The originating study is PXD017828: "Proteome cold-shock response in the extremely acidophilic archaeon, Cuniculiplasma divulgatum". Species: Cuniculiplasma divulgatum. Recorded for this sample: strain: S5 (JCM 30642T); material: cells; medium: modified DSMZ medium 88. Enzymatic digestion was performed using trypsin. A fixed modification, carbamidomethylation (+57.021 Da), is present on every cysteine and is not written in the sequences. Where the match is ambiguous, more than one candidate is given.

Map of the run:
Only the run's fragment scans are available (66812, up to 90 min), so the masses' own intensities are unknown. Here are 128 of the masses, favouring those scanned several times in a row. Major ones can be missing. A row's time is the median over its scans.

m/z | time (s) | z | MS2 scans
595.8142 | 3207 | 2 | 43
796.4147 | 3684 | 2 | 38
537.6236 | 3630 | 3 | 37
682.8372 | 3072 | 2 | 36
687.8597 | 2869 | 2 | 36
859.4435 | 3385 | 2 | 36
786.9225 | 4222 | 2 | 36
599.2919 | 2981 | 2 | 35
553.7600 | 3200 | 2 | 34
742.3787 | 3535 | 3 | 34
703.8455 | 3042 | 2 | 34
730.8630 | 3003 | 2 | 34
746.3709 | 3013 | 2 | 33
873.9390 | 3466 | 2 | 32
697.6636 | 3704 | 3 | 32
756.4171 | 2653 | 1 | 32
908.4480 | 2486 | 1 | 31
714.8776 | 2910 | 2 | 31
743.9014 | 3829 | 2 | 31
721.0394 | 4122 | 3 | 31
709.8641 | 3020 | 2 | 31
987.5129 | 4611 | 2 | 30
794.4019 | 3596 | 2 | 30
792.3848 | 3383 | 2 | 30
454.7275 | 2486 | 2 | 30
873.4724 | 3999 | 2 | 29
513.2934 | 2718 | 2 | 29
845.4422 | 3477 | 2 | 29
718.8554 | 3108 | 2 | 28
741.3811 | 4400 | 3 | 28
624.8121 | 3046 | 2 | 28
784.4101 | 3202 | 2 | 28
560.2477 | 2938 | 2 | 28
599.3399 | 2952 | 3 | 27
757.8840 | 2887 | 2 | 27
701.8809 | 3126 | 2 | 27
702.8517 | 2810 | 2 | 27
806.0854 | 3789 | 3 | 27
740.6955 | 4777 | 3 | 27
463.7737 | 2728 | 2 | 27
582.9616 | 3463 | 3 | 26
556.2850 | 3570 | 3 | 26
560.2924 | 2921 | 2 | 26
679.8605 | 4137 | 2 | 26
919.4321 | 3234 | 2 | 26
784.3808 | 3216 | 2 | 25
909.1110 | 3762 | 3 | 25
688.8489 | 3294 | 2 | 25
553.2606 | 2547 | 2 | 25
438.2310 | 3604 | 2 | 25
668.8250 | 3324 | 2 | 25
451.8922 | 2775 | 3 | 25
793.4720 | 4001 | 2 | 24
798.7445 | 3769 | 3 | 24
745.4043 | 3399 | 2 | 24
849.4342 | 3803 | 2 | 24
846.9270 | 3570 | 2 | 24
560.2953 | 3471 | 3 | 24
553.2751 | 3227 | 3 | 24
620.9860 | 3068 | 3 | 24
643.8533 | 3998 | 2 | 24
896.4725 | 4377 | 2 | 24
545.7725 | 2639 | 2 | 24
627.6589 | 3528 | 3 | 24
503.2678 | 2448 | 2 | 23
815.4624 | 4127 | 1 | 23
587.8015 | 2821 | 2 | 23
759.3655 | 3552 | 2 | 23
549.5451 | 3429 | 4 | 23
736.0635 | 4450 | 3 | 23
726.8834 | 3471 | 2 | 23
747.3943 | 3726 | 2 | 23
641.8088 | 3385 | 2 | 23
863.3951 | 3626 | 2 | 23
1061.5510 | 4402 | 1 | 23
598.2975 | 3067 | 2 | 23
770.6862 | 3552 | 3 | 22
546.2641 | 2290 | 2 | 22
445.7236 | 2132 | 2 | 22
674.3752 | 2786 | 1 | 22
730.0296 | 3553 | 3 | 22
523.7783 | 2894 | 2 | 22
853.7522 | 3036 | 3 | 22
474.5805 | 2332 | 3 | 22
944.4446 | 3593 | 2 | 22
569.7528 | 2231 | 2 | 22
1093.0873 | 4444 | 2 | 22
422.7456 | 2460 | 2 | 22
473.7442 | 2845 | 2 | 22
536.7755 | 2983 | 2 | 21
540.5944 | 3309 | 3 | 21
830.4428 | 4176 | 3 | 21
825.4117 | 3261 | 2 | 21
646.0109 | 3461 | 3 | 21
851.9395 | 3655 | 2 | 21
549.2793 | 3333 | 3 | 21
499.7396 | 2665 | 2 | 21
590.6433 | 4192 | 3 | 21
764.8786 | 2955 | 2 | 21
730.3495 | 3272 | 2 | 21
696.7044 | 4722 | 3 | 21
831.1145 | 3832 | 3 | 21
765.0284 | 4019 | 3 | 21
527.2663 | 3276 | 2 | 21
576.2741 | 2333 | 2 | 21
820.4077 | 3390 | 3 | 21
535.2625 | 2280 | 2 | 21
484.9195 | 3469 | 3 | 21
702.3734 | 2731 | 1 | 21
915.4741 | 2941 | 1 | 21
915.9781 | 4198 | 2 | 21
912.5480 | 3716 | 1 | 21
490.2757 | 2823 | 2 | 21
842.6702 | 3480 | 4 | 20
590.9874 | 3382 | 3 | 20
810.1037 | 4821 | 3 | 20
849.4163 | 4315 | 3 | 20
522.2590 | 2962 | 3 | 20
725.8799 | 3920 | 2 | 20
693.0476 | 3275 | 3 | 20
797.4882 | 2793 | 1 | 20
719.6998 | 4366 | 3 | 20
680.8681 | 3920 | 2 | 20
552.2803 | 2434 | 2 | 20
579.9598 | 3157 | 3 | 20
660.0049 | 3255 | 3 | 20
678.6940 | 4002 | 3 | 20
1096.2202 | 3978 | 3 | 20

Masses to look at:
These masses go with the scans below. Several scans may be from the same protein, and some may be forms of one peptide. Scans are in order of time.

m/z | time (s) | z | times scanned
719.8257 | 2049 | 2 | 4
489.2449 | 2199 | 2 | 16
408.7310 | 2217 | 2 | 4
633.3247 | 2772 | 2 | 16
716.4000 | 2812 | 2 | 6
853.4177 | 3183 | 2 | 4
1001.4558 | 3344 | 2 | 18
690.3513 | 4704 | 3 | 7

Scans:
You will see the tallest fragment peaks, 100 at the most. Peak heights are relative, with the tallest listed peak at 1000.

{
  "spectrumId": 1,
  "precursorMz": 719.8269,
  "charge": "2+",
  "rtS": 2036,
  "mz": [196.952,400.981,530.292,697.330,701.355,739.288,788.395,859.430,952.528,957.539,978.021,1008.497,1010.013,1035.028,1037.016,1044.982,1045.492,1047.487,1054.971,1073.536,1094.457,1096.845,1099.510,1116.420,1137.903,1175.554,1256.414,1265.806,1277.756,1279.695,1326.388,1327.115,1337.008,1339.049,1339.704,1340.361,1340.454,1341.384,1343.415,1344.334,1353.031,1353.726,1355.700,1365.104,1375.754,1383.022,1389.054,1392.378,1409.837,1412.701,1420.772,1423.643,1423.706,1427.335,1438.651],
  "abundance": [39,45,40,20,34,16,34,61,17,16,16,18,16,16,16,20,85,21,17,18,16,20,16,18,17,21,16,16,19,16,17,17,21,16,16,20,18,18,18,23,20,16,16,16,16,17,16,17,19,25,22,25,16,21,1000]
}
Candidate: YTEGEASGNPTQGK
Probability correct: 0.90
Lower-ranked matches: none close
Peak annotations:
| m/z | ion |
|---|---|
| 530.292 | y5 |
| 701.355 | y7 |
| 788.395 | y8 |
| 859.430 | y9 |
| 1045.492 | y11 |
| 1438.651 | parent |

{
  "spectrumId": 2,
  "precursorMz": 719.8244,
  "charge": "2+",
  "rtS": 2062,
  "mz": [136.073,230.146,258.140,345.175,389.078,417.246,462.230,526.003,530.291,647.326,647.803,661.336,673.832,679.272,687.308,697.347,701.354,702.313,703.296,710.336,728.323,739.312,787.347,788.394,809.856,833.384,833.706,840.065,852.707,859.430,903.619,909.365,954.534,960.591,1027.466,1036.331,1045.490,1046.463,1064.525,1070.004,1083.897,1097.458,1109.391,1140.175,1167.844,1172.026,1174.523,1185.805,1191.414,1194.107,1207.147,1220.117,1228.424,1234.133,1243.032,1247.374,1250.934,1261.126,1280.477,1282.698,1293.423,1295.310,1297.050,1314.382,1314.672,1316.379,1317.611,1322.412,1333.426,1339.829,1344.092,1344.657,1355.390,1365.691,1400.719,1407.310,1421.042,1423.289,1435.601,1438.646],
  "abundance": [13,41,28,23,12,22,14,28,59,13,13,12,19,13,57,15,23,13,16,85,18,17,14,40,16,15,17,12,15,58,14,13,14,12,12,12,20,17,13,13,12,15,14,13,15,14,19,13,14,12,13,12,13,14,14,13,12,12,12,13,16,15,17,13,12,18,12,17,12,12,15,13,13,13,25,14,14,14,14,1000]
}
The same precursor as scan 1 and at about the same time. The peaks in common include scan 1's y5, y7, y8, y9 and y11.
Candidate: YTEGEASGNPTQGK
Probability correct: 0.90
Lower-ranked matches: none close
Peak annotations:
| m/z | ion |
|---|---|
| 530.291 | y5 |
| 701.354 | y7 |
| 788.394 | y8 |
| 859.430 | y9 |
| 1045.490 | y11 |
| 1174.523 | y12 |
| 909.365 | b9 |
| 1027.466 | y11-H2O |
| 1438.646 | parent |
| 136.073 | imm. Y |

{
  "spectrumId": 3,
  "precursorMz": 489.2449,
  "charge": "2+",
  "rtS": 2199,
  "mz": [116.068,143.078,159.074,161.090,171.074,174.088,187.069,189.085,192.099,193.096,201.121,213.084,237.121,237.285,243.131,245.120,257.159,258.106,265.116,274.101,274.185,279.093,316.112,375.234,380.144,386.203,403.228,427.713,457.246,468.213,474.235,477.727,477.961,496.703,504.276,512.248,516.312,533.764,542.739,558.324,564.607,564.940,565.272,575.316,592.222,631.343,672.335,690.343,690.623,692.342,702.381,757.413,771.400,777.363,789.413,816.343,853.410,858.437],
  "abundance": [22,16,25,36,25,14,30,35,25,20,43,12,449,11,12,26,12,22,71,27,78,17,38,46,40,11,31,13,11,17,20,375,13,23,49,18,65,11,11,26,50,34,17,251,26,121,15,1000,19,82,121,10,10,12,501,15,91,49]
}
Candidate: STSADIEVR
Probability correct: 0.90
Lower-ranked matches: none close
Peak annotations:
| m/z | ion |
|---|---|
| 274.185 | y2 |
| 403.228 | y3 |
| 516.312 | y4 |
| 631.343 | y5 |
| 702.381 | y6 |
| 789.413 | y7 |
| 189.085 | b2 |
| 257.159 | y2-NH3 |
| 386.203 | y3-NH3 |
| 771.400 | y7-H2O |
| 171.074 | b2-H2O |
| 258.106 | b3-H2O |
| 161.090 | a2 |
| 274.101 | int. SAD |

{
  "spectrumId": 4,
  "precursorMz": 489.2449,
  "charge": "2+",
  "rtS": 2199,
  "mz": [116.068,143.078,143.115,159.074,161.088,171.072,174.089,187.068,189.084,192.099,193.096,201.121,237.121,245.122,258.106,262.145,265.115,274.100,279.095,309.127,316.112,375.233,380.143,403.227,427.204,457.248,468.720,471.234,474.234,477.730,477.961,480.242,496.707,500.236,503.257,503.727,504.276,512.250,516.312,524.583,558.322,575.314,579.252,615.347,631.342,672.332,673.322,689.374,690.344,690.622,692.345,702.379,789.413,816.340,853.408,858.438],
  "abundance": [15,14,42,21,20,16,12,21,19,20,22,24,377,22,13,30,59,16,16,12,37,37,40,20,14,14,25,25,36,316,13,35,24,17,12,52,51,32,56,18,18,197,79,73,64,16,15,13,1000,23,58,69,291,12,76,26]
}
The same precursor as scan 3 and at about the same time. The peaks in common include scan 3's b2, y3, y4, y5, y6 and y7.
Candidate: STSADIEVR
Probability correct: 0.90
Lower-ranked matches: none close
Peak annotations:
| m/z | ion |
|---|---|
| 403.227 | y3 |
| 516.312 | y4 |
| 631.342 | y5 |
| 702.379 | y6 |
| 789.413 | y7 |
| 189.084 | b2 |
| 258.106 | b3-H2O |
| 480.242 | parent-H2O 2+ |

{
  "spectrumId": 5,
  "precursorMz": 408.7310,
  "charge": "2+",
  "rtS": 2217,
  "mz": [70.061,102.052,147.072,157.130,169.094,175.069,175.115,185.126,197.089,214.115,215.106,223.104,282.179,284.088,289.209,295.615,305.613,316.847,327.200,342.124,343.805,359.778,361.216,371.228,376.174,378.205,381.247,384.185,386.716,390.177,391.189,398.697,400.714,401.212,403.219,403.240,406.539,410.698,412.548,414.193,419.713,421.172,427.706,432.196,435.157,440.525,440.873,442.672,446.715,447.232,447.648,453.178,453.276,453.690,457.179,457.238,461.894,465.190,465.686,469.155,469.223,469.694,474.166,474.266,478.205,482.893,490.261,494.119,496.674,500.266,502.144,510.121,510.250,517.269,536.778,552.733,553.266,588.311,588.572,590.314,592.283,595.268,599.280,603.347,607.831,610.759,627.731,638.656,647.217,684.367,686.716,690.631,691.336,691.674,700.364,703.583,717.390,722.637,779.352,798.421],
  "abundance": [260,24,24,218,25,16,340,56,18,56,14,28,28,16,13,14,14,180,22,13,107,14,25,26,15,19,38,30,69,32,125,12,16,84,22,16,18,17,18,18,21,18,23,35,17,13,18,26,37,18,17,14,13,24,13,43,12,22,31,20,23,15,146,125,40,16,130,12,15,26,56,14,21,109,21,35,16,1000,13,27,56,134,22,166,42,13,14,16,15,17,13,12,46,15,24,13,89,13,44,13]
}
Candidate: VNLVESR
Probability correct: 0.99
Lower-ranked matches: none close
Peak annotations:
| m/z | ion |
|---|---|
| 175.115 | y1 |
| 391.189 | y3 |
| 490.261 | y4 |
| 603.347 | y5 |
| 717.390 | y6 |
| 214.115 | b2 |
| 327.200 | b3 |
| 700.364 | y6-NH3 |
| 197.089 | b2-NH3 |

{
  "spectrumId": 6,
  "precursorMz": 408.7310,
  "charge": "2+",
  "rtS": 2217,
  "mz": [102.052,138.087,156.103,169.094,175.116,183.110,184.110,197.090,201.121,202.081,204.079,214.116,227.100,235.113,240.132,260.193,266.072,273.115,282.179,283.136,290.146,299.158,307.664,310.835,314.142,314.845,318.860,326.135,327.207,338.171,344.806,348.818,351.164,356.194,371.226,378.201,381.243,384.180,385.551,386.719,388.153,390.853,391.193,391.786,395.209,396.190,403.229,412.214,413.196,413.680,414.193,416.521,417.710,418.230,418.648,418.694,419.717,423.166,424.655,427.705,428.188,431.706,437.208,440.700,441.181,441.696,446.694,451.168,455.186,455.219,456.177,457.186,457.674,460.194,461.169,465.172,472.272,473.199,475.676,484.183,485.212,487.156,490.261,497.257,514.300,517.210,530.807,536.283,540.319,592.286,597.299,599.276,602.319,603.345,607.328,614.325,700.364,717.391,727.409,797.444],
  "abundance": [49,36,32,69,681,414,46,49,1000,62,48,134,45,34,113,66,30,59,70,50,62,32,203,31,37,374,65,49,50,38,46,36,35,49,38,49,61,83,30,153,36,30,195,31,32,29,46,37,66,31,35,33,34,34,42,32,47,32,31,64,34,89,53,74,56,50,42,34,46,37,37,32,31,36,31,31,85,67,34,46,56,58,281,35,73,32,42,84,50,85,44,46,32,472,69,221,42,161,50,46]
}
The same precursor as scan 5 and at about the same time. Recurring here: that scan's b2, b3, y1, y3, y4, y5 and y6.
Candidate: VNLVESR
Probability correct: 0.95
Lower-ranked matches: none close
Peak annotations:
| m/z | ion |
|---|---|
| 175.116 | y1 |
| 391.193 | y3 |
| 490.261 | y4 |
| 603.345 | y5 |
| 717.391 | y6 |
| 214.116 | b2 |
| 327.207 | b3 |
| 700.364 | y6-NH3 |
| 197.090 | b2-NH3 |

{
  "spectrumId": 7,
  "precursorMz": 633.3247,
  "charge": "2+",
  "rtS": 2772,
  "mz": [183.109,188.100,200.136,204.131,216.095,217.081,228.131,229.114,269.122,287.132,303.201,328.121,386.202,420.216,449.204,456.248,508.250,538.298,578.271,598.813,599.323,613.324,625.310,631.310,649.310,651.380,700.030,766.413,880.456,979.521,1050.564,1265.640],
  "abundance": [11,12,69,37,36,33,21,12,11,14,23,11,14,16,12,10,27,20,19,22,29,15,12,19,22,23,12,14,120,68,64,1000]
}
Candidate: NTAVNDITYVR
Probability correct: 0.99
Lower-ranked matches: none close
Peak annotations:
| m/z | ion |
|---|---|
| 538.298 | y4 |
| 651.380 | y5 |
| 766.413 | y6 |
| 880.456 | y7 |
| 979.521 | y8 |
| 1050.564 | y9 |
| 216.095 | b2 |
| 287.132 | b3 |
| 386.202 | b4 |
| 420.216 | y3-NH3 |
| 269.122 | b3-H2O |
| 188.100 | a2 |
| 1265.640 | parent |

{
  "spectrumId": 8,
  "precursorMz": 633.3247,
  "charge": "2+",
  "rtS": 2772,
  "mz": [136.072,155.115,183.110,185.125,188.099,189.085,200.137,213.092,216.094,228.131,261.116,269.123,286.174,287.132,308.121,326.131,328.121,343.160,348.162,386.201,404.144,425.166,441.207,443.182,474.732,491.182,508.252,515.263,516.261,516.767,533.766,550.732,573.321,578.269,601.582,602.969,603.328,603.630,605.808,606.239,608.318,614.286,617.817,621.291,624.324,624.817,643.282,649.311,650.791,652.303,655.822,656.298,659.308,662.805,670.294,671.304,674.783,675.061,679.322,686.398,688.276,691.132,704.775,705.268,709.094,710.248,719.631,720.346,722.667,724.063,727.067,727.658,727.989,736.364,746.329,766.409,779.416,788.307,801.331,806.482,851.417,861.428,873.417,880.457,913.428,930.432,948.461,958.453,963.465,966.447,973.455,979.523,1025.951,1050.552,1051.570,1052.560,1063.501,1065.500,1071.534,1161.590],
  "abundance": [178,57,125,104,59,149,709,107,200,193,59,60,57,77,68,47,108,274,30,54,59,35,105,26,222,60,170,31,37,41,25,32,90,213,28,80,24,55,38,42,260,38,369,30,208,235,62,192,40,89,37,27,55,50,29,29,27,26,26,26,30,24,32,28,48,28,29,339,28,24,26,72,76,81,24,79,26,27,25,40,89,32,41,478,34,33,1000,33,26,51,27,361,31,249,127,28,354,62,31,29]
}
The same precursor as scan 7 and at about the same time. Shared peaks include that scan's b2, b3, b4, y6, y7, y8 and y9.
Candidate: NTAVNDITYVR
Probability correct: 0.90
Lower-ranked matches: none close
Peak annotations:
| m/z | ion |
|---|---|
| 766.409 | y6 |
| 880.457 | y7 |
| 979.523 | y8 |
| 1050.552 | y9 |
| 216.094 | b2 |
| 287.132 | b3 |
| 386.201 | b4 |
| 516.767 | y9-H2O 2+ |
| 269.123 | b3-H2O |
| 188.099 | a2 |
| 624.324 | parent-H2O 2+ |
| 624.817 | parent-NH3 2+ |
| 343.160 | int. NDI |
| 136.072 | imm. Y |

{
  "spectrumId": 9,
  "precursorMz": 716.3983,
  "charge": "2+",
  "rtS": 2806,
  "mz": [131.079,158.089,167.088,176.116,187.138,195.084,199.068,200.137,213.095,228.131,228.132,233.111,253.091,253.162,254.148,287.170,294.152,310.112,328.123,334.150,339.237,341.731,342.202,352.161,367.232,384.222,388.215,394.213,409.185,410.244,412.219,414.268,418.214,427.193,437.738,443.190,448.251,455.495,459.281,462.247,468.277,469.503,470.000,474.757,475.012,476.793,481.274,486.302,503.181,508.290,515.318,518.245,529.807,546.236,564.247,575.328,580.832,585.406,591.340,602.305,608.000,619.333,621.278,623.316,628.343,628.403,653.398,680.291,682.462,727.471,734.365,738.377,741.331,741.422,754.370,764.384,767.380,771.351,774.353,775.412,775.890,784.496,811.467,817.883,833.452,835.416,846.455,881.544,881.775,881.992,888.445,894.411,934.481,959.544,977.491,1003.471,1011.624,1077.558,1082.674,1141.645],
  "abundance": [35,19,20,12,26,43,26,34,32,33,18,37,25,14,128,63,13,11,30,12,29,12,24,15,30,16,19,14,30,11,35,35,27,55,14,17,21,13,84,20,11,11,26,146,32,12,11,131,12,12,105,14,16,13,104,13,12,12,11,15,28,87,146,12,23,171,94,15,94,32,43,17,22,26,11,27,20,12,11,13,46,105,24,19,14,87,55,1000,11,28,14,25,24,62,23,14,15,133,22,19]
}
Candidate: EGYANSKPALIIR
Probability correct: 0.90
Lower-ranked matches: none close
Peak annotations:
| m/z | ion |
|---|---|
| 585.406 | y5 |
| 682.462 | y6 |
| 341.731 | y6 2+ |
| 1011.624 | y9 |
| 1082.674 | y10 |
| 158.089 | y1-NH3 |

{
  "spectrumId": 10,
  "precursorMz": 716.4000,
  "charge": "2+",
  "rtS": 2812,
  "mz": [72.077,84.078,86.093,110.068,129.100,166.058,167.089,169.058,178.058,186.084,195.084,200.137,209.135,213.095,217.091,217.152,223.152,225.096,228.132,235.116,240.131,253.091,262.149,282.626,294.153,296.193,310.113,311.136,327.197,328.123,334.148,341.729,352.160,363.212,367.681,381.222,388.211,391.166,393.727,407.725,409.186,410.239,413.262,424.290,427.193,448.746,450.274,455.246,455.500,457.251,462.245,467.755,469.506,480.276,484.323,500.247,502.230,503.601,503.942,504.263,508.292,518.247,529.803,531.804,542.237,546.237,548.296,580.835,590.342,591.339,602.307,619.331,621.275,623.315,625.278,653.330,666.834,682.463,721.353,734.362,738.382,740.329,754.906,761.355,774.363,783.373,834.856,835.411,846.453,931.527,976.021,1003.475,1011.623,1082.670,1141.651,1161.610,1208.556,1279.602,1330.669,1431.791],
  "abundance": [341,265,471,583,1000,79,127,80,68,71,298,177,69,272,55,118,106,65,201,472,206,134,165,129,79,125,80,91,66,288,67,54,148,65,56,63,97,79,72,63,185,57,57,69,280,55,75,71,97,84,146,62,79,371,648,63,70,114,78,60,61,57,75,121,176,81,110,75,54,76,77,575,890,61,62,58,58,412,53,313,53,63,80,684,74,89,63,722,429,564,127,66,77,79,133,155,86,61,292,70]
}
Same precursor as scan 9 and at about the same time. Recurring here: scan 9's y6, y6 2+, y9 and y10.
Candidate: EGYANSKPALIIR
Probability correct: 0.90
Lower-ranked matches: none close
Peak annotations:
| m/z | ion |
|---|---|
| 682.463 | y6 |
| 341.729 | y6 2+ |
| 1011.623 | y9 |
| 1082.670 | y10 |
| 169.058 | b2-H2O |
| 1431.791 | parent |

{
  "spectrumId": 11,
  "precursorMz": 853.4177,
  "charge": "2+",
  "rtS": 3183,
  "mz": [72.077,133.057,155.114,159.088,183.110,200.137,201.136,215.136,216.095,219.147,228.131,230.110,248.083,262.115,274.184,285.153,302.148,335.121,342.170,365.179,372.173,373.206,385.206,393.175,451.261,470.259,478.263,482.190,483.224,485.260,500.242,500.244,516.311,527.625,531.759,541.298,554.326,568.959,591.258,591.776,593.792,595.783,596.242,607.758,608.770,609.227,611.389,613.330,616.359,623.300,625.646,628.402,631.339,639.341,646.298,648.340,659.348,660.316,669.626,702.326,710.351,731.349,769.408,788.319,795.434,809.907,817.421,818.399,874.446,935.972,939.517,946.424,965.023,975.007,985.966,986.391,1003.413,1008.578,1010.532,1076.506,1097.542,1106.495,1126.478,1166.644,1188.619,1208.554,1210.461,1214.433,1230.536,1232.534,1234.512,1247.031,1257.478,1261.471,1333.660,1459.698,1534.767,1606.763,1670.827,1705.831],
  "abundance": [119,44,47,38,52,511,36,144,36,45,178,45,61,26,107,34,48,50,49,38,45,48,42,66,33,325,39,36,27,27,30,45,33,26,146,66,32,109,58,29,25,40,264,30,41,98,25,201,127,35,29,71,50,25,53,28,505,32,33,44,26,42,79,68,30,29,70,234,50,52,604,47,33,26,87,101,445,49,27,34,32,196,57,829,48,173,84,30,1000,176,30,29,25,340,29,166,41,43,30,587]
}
Candidate: no peptide assigned

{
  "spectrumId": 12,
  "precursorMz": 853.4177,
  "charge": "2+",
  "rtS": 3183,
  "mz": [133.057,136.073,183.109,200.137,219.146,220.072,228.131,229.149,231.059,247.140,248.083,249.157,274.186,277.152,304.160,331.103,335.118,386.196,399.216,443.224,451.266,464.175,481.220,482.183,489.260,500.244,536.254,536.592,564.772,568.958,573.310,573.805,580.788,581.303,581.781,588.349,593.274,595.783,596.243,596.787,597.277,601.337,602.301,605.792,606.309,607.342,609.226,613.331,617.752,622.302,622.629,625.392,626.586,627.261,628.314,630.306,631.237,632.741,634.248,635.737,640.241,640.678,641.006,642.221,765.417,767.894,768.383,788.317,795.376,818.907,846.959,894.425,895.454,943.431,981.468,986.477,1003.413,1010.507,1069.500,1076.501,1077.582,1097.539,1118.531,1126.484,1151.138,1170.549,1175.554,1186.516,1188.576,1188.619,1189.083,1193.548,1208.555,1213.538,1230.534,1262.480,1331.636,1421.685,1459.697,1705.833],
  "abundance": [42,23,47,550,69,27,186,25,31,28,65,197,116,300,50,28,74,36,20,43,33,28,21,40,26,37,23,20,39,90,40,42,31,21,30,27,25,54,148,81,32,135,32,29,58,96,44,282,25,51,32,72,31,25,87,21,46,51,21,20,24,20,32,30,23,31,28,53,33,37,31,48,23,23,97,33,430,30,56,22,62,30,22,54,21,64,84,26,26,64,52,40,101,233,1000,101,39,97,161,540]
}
Candidate: unknown

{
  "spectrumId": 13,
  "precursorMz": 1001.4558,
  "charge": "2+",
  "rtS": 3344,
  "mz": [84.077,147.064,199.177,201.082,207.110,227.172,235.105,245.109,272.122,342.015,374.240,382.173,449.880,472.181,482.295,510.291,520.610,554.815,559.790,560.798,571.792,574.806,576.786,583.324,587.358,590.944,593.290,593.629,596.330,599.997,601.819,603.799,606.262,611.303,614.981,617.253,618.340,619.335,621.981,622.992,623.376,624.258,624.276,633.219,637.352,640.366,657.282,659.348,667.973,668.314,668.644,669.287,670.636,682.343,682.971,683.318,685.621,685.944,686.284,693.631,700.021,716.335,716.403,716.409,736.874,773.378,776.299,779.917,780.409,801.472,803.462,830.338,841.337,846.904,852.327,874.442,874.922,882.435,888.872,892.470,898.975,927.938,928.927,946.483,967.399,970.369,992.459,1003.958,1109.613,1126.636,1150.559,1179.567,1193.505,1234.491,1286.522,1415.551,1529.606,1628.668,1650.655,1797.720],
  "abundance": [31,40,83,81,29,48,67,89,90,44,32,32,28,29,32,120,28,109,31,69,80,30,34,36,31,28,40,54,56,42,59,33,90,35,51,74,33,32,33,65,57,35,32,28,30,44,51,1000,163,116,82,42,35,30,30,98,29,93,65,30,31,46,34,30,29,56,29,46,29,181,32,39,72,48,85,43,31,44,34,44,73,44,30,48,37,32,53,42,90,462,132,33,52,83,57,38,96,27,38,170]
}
Candidate: LLFVNESTQEGDESDYR
Probability correct: 0.90
Lower-ranked matches: none close
Peak annotations:
| m/z | ion |
|---|---|
| 669.287 | y5 |
| 841.337 | y7 |
| 970.369 | y8 |
| 1286.522 | y11 |
| 1415.551 | y12 |
| 1529.606 | y13 |
| 1628.668 | y14 |
| 227.172 | b2 |
| 374.240 | b3 |
| 587.358 | b5 |
| 716.403 | b6 |
| 199.177 | a2 |
| 992.459 | parent-H2O 2+ |

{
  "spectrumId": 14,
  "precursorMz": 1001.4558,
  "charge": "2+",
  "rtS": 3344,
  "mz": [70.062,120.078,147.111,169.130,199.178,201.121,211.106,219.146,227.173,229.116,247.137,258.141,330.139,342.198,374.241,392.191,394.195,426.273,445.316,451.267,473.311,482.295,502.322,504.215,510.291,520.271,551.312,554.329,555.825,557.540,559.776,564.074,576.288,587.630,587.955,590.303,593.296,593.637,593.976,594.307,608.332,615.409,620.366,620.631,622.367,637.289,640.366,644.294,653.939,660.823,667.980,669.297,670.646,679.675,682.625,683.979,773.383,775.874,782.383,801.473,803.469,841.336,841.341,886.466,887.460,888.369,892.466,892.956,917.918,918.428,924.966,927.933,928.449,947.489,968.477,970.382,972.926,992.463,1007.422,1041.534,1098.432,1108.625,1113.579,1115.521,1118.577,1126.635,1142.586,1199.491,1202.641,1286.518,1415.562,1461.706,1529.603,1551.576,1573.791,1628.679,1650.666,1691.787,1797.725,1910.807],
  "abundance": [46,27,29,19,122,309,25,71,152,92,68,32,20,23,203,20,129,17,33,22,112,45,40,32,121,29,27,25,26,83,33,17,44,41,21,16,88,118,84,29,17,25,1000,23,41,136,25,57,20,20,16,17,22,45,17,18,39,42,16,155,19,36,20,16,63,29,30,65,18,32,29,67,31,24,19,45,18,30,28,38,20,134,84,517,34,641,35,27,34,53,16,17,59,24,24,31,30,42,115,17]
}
The same precursor as scan 13 and at about the same time. Recurring here: scan 13's b2, b3, y7, y8, y11, y12, y13 and y14.
Candidate: LLFVNESTQEGDESDYR
Probability correct: 0.99
Lower-ranked matches: none close
Peak annotations:
| m/z | ion |
|---|---|
| 841.336 | y7 |
| 970.382 | y8 |
| 1098.432 | y9 |
| 1199.491 | y10 |
| 1286.518 | y11 |
| 1415.562 | y12 |
| 1529.603 | y13 |
| 1628.679 | y14 |
| 888.369 | y15 2+ |
| 227.173 | b2 |
| 374.241 | b3 |
| 473.311 | b4 |
| 886.466 | b8-H2O |
| 887.460 | b8-NH3 |
| 199.178 | a2 |
| 445.316 | a4 |
| 992.463 | parent-H2O 2+ |
| 120.078 | imm. F |

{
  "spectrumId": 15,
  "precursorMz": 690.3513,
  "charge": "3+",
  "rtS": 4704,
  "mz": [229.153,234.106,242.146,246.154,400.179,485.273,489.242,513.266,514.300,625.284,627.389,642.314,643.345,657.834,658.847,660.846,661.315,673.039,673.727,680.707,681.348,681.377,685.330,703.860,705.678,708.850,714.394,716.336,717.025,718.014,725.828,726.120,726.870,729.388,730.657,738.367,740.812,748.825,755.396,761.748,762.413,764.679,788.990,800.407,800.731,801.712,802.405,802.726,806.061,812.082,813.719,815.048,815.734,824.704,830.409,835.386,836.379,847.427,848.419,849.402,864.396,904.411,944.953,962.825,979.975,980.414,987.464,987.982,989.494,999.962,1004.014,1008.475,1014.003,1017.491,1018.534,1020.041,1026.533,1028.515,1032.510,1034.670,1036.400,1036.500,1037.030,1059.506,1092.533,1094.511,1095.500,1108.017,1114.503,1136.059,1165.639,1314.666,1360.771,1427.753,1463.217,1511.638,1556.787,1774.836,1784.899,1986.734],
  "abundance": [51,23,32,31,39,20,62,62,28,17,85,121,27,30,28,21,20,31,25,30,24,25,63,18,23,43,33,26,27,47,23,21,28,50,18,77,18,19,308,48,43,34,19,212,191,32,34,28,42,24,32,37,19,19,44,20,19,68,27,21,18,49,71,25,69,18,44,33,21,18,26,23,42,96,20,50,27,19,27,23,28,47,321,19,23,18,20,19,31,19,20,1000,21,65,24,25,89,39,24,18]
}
Candidate: GNIDIELPSILSTGFYDSK
Probability correct: 0.90
Lower-ranked matches: none close
Peak annotations:
| m/z | ion |
|---|---|
| 716.336 | y6 |
| 904.411 | y8 |
| 1017.491 | y9 |
| 1314.666 | y12 |
| 657.834 | y12 2+ |
| 1427.753 | y13 |
| 1556.787 | y14 |
| 1784.899 | y16 |
| 400.179 | b4 |
| 513.266 | b5 |
| 642.314 | b6 |
| 755.396 | b7 |
| 1165.639 | b11 |
| 625.284 | b6-NH3 |
| 738.367 | b7-NH3 |
| 485.273 | a5 |

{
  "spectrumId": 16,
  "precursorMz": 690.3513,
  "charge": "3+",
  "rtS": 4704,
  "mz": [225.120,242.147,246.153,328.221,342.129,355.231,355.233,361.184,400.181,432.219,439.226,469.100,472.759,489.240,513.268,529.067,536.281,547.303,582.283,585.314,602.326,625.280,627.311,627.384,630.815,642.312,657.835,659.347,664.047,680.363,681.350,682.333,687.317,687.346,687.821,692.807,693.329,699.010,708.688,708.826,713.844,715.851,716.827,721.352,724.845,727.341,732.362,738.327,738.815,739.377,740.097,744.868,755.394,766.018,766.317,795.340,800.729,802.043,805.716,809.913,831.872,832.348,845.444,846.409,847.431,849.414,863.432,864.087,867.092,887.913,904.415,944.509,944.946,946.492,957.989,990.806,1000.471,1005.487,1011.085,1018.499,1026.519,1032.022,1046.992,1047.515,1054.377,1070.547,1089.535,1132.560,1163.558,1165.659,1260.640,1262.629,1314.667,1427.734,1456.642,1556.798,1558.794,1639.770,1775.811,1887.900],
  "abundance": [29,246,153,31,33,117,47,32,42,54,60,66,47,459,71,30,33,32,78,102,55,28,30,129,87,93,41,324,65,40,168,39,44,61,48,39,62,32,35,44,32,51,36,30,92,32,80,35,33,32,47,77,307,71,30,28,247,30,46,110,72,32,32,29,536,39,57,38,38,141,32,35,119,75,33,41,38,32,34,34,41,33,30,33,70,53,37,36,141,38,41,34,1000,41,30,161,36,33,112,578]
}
The same precursor as scan 15 and at about the same time. Recurring here: scan 15's b6, b7, b11, y8, y12, y12 2+, y13 and y14.
Candidate: GNIDIELPSILSTGFYDSK
Probability correct: 0.90
Lower-ranked matches: none close
Peak annotations:
| m/z | ion |
|---|---|
| 904.415 | y8 |
| 1314.667 | y12 |
| 657.835 | y12 2+ |
| 1427.734 | y13 |
| 1556.798 | y14 |
| 400.181 | b4 |
| 513.268 | b5 |
| 642.312 | b6 |
| 755.394 | b7 |
| 1165.659 | b11 |
| 1000.471 | y9-NH3 |
| 625.280 | b6-NH3 |

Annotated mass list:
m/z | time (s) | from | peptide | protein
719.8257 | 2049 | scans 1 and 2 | YTEGEASGNPTQGK | FeS assembly protein SufD (A0A1N5TRT7)
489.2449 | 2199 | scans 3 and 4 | STSADIEVR | FeS assembly protein SufD (A0A1N5TRT7)
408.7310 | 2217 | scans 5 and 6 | VNLVESR | FeS assembly protein SufD (A0A1N5TRT7)
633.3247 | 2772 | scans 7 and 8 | NTAVNDITYVR | FeS assembly protein SufD (A0A1N5TRT7)
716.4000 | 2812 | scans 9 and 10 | EGYANSKPALIIR | FeS assembly protein SufD (A0A1N5TRT7)
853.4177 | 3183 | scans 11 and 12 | not assigned | -
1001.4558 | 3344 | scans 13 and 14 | LLFVNESTQEGDESDYR | FeS assembly protein SufD (A0A1N5TRT7)
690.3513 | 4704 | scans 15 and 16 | GNIDIELPSILSTGFYDSK | FeS assembly protein SufD (A0A1N5TRT7)

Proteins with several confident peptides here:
- Scans 1, 2, 3, 4, 5, 6, 7, 8, 9, 10, 13, 14, 15 and 16: 7 peptides of FeS assembly protein SufD (CPM_0642, A0A1N5TRT7). These scans cover residues 165-185, 206-216, 237-253, 278-286, 299-317 and 324-336 of its 403 residues.